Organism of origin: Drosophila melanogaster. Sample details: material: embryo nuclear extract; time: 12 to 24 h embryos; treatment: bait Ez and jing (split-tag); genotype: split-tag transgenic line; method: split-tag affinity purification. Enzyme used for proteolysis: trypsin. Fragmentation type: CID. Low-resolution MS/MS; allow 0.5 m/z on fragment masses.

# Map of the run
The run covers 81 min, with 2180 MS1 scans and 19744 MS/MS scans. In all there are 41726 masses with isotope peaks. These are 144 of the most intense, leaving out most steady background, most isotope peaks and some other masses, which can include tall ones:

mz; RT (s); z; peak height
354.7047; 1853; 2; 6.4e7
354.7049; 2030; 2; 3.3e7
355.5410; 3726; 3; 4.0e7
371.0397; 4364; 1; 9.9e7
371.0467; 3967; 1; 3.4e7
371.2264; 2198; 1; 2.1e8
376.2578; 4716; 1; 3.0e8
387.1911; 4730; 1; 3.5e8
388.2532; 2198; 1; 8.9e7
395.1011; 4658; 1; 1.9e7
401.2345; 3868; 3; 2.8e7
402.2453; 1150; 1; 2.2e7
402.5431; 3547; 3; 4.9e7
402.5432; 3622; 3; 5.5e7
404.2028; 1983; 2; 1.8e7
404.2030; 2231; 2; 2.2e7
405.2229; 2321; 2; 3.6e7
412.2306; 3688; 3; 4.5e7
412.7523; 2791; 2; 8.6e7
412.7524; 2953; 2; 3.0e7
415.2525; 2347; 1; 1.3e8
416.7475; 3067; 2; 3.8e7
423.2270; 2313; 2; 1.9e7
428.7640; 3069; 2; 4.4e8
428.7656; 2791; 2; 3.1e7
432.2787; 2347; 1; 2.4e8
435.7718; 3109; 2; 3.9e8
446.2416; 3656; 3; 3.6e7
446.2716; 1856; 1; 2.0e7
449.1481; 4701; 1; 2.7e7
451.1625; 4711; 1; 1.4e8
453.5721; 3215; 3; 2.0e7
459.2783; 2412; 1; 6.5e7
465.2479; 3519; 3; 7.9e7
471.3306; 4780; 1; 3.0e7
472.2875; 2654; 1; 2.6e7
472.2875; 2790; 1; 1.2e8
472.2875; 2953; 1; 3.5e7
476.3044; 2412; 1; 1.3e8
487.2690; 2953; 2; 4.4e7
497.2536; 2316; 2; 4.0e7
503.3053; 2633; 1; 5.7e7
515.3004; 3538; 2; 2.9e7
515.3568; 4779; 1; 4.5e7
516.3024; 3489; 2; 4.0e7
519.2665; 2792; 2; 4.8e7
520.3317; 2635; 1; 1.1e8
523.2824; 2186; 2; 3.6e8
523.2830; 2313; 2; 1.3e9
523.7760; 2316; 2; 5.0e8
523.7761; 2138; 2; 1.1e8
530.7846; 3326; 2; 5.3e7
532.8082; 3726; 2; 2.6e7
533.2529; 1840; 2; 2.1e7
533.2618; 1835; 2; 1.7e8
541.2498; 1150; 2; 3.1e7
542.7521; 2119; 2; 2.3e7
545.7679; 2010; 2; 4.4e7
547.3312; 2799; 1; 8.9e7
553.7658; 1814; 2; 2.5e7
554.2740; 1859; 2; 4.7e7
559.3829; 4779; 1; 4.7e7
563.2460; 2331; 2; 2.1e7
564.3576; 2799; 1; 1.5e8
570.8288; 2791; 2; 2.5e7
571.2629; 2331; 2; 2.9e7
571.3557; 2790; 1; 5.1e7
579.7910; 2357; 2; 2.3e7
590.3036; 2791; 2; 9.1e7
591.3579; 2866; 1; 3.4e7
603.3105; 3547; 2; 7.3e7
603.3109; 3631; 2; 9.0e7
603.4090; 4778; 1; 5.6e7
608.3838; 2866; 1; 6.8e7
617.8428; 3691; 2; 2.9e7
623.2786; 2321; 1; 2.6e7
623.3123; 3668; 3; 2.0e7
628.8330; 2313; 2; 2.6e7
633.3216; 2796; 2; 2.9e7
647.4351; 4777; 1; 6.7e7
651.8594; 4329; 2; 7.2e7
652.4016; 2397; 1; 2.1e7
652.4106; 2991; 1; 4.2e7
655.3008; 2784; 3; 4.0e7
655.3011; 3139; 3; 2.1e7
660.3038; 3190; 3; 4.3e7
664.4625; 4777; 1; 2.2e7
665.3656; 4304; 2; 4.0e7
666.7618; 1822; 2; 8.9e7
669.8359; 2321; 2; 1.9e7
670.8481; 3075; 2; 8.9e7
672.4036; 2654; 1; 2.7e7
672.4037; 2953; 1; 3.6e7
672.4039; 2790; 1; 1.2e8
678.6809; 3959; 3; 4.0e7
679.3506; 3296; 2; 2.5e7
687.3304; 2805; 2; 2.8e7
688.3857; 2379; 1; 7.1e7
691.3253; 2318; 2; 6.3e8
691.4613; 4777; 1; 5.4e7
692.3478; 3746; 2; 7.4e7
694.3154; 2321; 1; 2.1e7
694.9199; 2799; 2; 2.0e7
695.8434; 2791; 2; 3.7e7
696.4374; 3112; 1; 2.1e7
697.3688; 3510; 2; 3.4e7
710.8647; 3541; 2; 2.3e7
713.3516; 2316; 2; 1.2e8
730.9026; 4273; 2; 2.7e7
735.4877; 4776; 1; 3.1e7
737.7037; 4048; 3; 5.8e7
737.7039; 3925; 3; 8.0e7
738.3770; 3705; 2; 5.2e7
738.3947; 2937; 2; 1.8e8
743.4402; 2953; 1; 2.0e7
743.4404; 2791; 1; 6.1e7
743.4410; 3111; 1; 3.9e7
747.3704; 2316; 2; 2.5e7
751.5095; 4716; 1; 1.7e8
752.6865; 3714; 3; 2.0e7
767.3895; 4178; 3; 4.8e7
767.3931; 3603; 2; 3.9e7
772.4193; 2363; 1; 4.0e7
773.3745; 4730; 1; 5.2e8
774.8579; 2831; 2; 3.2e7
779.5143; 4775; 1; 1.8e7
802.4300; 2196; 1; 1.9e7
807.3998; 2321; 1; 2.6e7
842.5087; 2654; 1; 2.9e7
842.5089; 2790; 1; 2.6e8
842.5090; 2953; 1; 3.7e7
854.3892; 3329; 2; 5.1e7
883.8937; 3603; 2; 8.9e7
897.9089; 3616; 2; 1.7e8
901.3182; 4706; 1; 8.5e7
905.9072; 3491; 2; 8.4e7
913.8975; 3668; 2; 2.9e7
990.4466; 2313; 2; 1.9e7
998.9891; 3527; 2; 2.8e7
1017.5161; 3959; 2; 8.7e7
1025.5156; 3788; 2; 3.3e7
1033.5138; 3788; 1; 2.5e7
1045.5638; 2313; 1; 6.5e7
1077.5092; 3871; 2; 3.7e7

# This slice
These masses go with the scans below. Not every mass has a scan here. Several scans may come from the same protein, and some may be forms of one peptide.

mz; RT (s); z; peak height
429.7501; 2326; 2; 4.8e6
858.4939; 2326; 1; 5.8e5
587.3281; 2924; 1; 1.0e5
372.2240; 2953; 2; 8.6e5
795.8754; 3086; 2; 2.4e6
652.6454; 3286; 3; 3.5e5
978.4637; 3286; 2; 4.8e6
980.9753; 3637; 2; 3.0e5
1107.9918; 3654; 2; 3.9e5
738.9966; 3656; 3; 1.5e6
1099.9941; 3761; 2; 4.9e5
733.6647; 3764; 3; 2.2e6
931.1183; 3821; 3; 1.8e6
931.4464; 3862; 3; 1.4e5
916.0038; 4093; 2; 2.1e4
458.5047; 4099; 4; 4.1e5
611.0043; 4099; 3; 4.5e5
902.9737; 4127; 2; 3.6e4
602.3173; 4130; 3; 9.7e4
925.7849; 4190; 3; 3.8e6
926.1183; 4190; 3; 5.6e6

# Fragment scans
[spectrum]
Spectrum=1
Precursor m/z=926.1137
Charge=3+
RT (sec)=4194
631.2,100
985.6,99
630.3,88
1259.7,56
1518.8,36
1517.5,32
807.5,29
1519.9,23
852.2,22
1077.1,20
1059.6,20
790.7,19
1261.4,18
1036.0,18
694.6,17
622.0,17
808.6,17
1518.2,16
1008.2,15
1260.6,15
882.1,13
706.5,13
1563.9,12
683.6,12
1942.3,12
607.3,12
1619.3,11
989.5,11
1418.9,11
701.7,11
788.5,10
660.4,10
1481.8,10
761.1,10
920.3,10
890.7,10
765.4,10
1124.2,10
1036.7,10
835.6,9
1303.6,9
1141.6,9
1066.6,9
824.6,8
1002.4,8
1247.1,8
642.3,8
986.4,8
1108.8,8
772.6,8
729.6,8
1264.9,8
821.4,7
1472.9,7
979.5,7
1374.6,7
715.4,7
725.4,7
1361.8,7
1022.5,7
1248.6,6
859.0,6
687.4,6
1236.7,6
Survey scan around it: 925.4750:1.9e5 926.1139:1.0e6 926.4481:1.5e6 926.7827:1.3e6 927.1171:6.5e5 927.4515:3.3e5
Candidate: LANVDFFPN[Deamidated]GPSTGVPGADNVVEATMR (fairly high)
Explained peaks:
- y(5), 607.3
- y(12)++, 630.3
- b(12)++, 631.2
- b(6)-H2O, 642.3
- b(6), 660.4
- y(6), 706.5
- y(7)-NH3, 788.5
- b(7), 807.5
- b(7) isotope, 808.6
- y(20)++, 985.6
- b(21)++, 1036.0
- y(12), 1259.7
- b(13), 1361.8
- b(14), 1418.9
- b(15), 1517.5

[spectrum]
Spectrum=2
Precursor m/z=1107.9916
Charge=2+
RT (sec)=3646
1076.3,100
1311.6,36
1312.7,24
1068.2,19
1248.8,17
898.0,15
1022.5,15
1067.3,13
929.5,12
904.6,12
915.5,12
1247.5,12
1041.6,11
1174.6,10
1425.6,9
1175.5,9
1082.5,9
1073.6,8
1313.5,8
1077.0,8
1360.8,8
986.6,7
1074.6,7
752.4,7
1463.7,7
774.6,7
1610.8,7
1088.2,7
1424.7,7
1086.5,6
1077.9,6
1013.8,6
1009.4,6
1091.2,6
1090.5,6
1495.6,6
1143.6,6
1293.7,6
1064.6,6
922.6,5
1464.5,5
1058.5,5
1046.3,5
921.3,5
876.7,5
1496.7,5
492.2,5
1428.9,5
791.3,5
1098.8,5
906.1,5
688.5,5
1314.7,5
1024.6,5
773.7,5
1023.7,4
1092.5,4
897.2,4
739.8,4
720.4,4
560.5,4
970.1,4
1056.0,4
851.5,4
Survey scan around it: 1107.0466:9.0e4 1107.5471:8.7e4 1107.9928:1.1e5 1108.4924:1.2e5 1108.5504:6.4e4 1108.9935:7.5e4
Candidate: GDADFVDAIHTSAYGM[Oxidation]GTSQR (high)
Explained peaks:
- b(7), 720.4
- y(7), 752.4
- b(8), 791.3
- b(9), 904.6
- y(8), 915.5
- y(19)++, 1022.5
- b(10), 1041.6
- y(10), 1073.6
- y(10) isotope, 1074.6
- y(11), 1174.6
- y(11) isotope, 1175.5
- y(12)-H2O, 1293.7
- y(12), 1311.6
- y(12) isotope, 1312.7
- y(13), 1424.7
- b(14), 1463.7
- b(14) isotope, 1464.5
- y(15), 1610.8

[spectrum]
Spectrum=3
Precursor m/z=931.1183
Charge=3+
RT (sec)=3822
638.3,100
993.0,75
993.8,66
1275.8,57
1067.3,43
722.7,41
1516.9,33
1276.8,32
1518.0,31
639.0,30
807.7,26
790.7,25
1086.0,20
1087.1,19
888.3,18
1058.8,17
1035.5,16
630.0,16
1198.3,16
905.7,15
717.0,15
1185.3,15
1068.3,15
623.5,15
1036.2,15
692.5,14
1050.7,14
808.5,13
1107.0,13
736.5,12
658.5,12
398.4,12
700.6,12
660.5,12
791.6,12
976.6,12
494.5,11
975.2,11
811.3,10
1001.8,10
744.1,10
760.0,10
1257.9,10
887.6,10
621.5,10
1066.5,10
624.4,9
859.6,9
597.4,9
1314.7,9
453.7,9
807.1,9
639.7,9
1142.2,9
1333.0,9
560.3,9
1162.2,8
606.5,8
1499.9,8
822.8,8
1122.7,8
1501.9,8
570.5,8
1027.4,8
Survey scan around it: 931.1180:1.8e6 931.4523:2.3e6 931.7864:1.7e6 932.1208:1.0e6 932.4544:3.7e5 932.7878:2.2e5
Candidate: LANVDFFPNGPSTGVPGADNVVEATM[Oxidation]R (fairly high)
Explained peaks:
- b(4), 398.4
- y(4), 494.5
- y(5)-NH3, 606.5
- y(5), 623.5
- b(6), 660.5
- b(14)-H2O++, 700.6
- y(6), 722.7
- b(16)++ or b(7), 807.7
- y(18)++ or b(8)-NH3, 887.6
- y(20)++, 993.0
- y(9), 1050.7
- b(24)++, 1185.3
- y(12), 1275.8
- y(12) isotope, 1276.8
- b(15), 1516.9
- b(15) isotope, 1518.0

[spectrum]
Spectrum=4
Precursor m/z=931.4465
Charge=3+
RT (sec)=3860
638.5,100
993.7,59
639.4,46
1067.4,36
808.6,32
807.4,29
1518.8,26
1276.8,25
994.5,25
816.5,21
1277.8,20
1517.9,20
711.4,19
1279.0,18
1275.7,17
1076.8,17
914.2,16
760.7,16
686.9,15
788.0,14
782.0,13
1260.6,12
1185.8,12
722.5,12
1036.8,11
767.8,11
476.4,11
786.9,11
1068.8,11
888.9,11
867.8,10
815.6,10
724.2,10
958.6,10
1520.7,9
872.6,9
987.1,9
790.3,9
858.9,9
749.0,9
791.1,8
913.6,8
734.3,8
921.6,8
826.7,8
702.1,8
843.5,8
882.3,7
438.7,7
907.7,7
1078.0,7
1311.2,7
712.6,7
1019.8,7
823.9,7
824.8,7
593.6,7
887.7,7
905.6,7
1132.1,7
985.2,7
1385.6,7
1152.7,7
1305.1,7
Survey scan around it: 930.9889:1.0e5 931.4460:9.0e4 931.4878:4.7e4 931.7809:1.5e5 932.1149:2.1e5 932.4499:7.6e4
Against scan 1, this peptide measures about 16.00 Da heavier. Recurring here: that scan's b(7) and b(15). Shifted by that mass, divided by the ion's charge: scan 1's y(6) to 722.5, y(12) to 1275.7, y(12)++ to 638.5, y(20)++ to 993.7.
Candidate: LANVDFFPN[Deamidated]GPSTGVPGADNVVEATM[Oxidation]R (medium)
Explained peaks:
- y(4)-H2O, 476.4
- y(12)++, 638.5
- y(6), 722.5
- b(7), 807.4
- y(17)++, 858.9
- y(18)++, 887.7
- y(20)++, 993.7
- b(9), 1019.8
- y(21)++, 1067.4
- b(10) or b(22)-H2O++, 1076.8
- b(24)++, 1185.8
- b(12), 1260.6
- y(12), 1275.7
- y(25)++, 1305.1
- b(15), 1517.9

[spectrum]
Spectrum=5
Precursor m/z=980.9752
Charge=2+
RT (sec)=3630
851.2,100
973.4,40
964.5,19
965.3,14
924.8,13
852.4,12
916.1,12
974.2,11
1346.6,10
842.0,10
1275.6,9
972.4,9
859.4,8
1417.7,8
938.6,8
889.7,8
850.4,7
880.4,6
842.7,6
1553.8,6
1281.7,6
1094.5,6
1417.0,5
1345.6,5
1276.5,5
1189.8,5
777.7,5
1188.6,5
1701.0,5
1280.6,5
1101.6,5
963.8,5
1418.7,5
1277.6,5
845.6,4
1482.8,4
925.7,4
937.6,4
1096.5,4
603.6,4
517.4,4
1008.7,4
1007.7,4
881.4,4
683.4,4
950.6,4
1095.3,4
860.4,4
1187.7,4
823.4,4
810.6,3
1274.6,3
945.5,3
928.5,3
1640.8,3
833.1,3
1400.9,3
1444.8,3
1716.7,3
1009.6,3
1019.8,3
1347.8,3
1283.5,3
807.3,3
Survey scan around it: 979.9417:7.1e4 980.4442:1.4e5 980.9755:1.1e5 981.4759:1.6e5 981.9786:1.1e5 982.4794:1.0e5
Candidate: NFPSVAASSYQEYKQNK (high)
Explained peaks:
- y(7), 937.6
- parent-H2O++, 972.4
- b(10)-NH3, 1007.7
- y(9), 1187.7
- y(10), 1274.6
- b(12), 1281.7
- y(11), 1345.6
- b(13), 1444.8
- b(15), 1701.0

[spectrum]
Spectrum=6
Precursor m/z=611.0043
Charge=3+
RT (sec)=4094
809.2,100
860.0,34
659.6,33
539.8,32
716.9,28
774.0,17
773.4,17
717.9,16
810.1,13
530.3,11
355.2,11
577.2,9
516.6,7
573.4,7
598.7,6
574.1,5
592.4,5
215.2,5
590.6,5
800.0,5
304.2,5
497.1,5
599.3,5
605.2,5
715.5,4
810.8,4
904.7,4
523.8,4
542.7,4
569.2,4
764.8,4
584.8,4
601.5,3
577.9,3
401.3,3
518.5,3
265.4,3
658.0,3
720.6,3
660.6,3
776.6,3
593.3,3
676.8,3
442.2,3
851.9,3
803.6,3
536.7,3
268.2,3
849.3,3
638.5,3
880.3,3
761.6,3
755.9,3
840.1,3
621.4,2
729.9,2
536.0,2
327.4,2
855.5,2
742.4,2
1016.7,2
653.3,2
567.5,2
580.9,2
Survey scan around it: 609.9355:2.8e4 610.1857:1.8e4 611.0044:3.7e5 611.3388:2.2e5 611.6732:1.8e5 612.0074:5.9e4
Candidate: ITALDPTKIYGKPEER (high)
Explained peaks:
- b(2), 215.2
- b(3)-H2O, 268.2
- y(2), 304.2
- y(4), 530.3
- y(14)+++, 539.8
- y(11)++, 659.6
- y(6), 715.5
- y(12)++, 716.9
- y(13)++, 773.4
- y(14)++, 809.2
- y(15)++, 860.0

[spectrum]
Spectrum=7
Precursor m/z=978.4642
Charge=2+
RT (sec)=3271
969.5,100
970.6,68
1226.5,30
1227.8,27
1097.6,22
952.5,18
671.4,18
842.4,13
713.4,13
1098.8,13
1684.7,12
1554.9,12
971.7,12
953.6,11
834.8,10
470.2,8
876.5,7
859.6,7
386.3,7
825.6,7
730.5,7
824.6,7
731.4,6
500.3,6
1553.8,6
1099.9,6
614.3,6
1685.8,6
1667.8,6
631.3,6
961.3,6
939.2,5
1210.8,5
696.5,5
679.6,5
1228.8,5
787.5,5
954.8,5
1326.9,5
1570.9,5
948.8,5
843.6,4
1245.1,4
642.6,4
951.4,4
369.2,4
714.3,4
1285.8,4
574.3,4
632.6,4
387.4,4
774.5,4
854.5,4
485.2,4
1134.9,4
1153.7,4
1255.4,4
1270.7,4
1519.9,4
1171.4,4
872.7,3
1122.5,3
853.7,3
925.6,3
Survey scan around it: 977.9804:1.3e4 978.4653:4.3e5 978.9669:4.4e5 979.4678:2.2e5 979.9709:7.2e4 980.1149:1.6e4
Candidate: SNSLDNVEQPSNWVNPR (high)
Explained peaks:
- y(3)-NH3, 369.2
- y(3), 386.3
- b(5)-NH3, 500.3
- b(6)-NH3, 614.3
- b(6), 631.3
- y(5), 671.4
- b(7)-NH3, 713.4
- b(7)-NH3 isotope, 714.3
- b(7), 730.5
- y(14)++, 834.8
- b(8)-NH3, 842.4
- b(8)-NH3 isotope, 843.6
- y(7)-H2O, 854.5
- b(8), 859.6
- y(7), 872.7
- y(8)-H2O, 951.4
- y(8)-NH3, 952.5
- y(8)-NH3 isotope, 953.6
- y(9), 1097.6
- y(9) isotope, 1098.8
- b(11)-H2O, 1153.7
- b(11), 1171.4
- y(10), 1226.5
- b(12), 1285.8
- b(14)-NH3, 1553.8
- y(13), 1554.9
- b(14), 1570.9
- b(15), 1684.7
- b(15) isotope, 1685.8

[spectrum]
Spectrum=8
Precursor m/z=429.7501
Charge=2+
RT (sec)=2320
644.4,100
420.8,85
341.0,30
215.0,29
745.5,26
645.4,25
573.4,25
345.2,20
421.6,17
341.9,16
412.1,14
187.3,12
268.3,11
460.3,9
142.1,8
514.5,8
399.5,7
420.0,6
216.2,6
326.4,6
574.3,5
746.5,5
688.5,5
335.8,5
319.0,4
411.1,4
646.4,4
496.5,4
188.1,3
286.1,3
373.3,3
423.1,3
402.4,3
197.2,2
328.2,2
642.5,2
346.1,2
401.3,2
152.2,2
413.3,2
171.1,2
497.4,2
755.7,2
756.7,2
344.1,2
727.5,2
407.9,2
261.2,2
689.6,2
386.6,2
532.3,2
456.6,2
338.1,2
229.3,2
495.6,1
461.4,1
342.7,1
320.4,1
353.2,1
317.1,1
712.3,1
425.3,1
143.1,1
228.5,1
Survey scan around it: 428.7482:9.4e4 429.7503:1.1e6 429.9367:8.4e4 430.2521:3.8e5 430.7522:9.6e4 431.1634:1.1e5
Candidate: ITALDPTK (high)
Explained peaks:
- a(2), 187.3
- b(2)-H2O, 197.2
- b(2), 215.0
- b(3)-H2O, 268.3
- b(3), 286.1
- y(3)-NH3, 328.2
- y(3), 345.2
- y(7)++, 373.3
- b(4), 399.5
- parent-H2O++, 420.8
- y(4), 460.3
- y(4) isotope, 461.4
- b(5)-H2O, 496.5
- b(5), 514.5
- y(5), 573.4
- y(5) isotope, 574.3
- y(6), 644.4
- y(6) isotope, 645.4
- y(7), 745.5
- y(7) isotope, 746.5

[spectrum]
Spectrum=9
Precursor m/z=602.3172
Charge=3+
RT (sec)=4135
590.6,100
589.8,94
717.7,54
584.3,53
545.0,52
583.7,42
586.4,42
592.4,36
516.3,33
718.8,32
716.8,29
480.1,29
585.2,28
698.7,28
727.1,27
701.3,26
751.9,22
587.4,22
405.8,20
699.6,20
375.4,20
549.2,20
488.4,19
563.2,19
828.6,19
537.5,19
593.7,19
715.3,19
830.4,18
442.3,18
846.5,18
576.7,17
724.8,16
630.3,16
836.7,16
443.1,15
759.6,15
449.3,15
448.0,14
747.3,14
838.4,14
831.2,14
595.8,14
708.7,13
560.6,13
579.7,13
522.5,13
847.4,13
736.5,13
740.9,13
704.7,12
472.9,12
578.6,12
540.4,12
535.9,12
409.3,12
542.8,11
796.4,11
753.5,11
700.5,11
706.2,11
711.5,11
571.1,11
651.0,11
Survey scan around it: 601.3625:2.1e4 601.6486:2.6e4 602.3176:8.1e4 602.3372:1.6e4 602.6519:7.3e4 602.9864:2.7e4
Candidate: KLQEMSLEEGATLLDK (high)
Explained peaks:
- y(3), 375.4
- y(4) or y(9)++, 488.4
- y(10)++ or b(9)++, 545.0
- y(5), 589.8
- y(7), 717.7

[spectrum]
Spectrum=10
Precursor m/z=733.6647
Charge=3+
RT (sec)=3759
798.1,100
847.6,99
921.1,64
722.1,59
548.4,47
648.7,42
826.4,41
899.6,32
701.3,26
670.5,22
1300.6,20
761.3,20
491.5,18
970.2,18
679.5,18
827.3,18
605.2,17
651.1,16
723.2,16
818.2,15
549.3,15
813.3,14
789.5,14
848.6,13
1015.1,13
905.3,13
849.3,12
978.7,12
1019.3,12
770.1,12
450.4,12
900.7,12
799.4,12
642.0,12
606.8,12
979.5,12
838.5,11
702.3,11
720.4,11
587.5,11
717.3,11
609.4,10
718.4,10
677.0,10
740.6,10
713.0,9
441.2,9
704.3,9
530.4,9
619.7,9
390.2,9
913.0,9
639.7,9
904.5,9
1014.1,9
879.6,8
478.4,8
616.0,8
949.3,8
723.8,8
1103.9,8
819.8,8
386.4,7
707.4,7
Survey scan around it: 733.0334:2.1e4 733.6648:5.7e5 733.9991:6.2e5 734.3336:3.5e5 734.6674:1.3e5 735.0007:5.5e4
Compared with scan 2, this peptide measures about 16.00 Da lighter. The peaks in common include scan 2's b(7) and b(9). Moved by the same mass, divided by the ion's charge: scan 2's y(8) to 899.6, y(19)++ to 1014.1.
Candidate: GDADFVDAIHTSAYGMGTSQR (high)
Explained peaks:
- y(3), 390.2
- y(8)++, 450.4
- y(4), 491.5
- y(5)-H2O, 530.4
- y(5), 548.4
- y(5) isotope, 549.3
- b(6)-H2O, 587.5
- b(13)-H2O++, 642.0
- y(12)++, 648.7
- b(13)++, 651.1
- y(6), 679.5
- b(7), 720.4
- y(14)++, 740.6
- b(15)++, 761.3
- y(15)++, 798.1
- b(16)++, 826.4
- y(16)++, 847.6
- y(8), 899.6
- y(8) isotope, 900.7
- b(9), 904.5
- y(17)++, 921.1
- b(19)++, 949.3
- y(18)++, 978.7
- y(19)++, 1014.1
- b(13), 1300.6

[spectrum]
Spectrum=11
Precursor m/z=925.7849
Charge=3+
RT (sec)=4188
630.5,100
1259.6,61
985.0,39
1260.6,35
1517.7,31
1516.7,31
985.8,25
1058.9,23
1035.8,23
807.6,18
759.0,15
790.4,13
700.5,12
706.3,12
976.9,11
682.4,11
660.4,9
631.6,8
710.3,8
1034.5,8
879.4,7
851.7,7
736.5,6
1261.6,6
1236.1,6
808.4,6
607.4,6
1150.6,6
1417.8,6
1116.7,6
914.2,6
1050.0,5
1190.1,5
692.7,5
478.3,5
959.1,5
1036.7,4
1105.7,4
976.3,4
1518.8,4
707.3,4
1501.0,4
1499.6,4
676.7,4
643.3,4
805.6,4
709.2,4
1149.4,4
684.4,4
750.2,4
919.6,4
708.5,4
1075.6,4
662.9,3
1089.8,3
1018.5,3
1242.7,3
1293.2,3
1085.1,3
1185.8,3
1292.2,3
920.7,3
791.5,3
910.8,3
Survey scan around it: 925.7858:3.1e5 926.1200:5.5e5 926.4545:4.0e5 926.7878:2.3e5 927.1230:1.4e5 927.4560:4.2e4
Compared with scan 1, this peptide measures about 0.99 Da lighter. The peaks in common include that scan's b(6), b(21)++, y(5) and y(6).
Candidate: LANVDFFPNGPSTGVPGADNVVEATMR (high)
Explained peaks:
- y(4), 478.3
- y(5), 607.4
- y(12)++ or b(12)++, 630.5
- b(6)-NH3, 643.3
- b(6), 660.4
- b(14)-H2O++, 700.5
- y(6), 706.3
- y(6) isotope, 707.3
- y(15)++ or b(15)++, 759.0
- b(7)-NH3, 790.4
- b(7)-NH3 isotope, 791.5
- y(7), 805.6
- b(16)++ or b(7), 807.6
- y(18)++, 879.4
- y(8), 919.6
- b(20)-H2O++, 976.9
- y(20)++, 985.0
- b(9), 1018.5
- y(9), 1034.5
- b(21)++, 1035.8
- y(21)++, 1058.9
- b(10), 1075.6
- b(22)++, 1085.1
- y(10), 1105.7
- y(12) or b(12), 1259.6
- b(14), 1417.8
- y(15) or b(15), 1516.7

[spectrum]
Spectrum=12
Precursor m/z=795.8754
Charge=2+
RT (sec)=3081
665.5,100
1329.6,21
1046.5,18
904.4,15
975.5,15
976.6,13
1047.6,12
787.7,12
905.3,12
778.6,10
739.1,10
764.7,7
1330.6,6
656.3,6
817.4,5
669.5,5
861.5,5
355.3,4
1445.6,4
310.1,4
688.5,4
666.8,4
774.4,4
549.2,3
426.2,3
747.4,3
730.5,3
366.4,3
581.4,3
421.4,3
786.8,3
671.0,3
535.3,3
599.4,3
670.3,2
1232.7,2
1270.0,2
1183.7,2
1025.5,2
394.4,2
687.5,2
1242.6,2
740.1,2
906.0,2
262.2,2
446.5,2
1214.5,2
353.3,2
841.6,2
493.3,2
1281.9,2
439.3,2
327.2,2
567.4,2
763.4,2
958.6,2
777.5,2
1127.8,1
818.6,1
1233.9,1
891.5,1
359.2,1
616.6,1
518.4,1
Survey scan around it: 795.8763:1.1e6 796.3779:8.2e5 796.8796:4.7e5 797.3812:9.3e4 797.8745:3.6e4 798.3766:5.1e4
Compared with scan 5, this peptide measures about 370.20 Da lighter. Shifted by that mass: that scan's y(7) to 567.4 (y(4) here), y(9) to 817.4 (y(6) here), y(10) to 904.4 (y(7) here), y(11) to 975.5 (y(8) here).
Candidate: NFPSVAASSYQEYK (high)
Explained peaks:
- b(2), 262.2
- y(2), 310.1
- b(3), 359.2
- y(3)-H2O, 421.4
- y(3), 439.3
- y(4)-H2O, 549.2
- y(4), 567.4
- b(6)-NH3, 599.4
- y(12)++, 665.5
- b(7)-H2O, 669.5
- b(7), 687.5
- y(5), 730.5
- y(13)++, 739.1
- b(8), 774.4
- parent-H2O++, 786.8
- parent-NH3++, 787.7
- y(6), 817.4
- y(6) isotope, 818.6
- b(9), 861.5
- y(7), 904.4
- y(8), 975.5
- y(9), 1046.5
- y(9) isotope, 1047.6
- y(11), 1232.7
- y(11) isotope, 1233.9
- y(12), 1329.6
- y(12) isotope, 1330.6

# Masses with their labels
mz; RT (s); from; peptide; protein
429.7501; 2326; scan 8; ITALDPTK; Yp2
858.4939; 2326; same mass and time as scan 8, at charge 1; ITALDPTK; Yp2
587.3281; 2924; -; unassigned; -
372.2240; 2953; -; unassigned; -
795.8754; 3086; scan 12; NFPSVAASSYQEYK; Yp2
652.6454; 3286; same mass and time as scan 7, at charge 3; SNSLDNVEQPSNWVNPR; Yp2
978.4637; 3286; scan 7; SNSLDNVEQPSNWVNPR; Yp2
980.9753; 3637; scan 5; NFPSVAASSYQEYKQNK; Yp2
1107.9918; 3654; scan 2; GDADFVDAIHTSAYGM[Oxidation]GTSQR; Yp2
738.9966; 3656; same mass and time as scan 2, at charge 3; GDADFVDAIHTSAYGM[Oxidation]GTSQR; Yp2
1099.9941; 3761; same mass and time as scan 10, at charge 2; GDADFVDAIHTSAYGMGTSQR; Yp2
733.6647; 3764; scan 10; GDADFVDAIHTSAYGMGTSQR; Yp2
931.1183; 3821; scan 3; LANVDFFPNGPSTGVPGADNVVEATM[Oxidation]R; Yp2
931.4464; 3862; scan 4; LANVDFFPN[Deamidated]GPSTGVPGADNVVEATM[Oxidation]R (uncertain); Yp2, if the peptide is right
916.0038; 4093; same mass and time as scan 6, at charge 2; ITALDPTKIYGKPEER; Yp2
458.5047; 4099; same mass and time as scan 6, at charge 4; ITALDPTKIYGKPEER; Yp2
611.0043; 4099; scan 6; ITALDPTKIYGKPEER; Yp2
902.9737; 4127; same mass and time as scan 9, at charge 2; KLQEMSLEEGATLLDK; Yp2
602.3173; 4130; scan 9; KLQEMSLEEGATLLDK; Yp2
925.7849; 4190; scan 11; LANVDFFPNGPSTGVPGADNVVEATMR; Yp2
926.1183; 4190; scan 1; LANVDFFPN[Deamidated]GPSTGVPGADNVVEATMR; Yp2

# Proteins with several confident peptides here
- Scans 1, 2, 3, 5, 6, 7, 8, 9, 10, 11 and 12: 8 peptides of Vitellogenin-2 (Yp2, P02844). These scans cover residues 31-47, 62-77, 280-295, 302-349 and 365-381 of its 442 residues. Scan 4 may belong here too.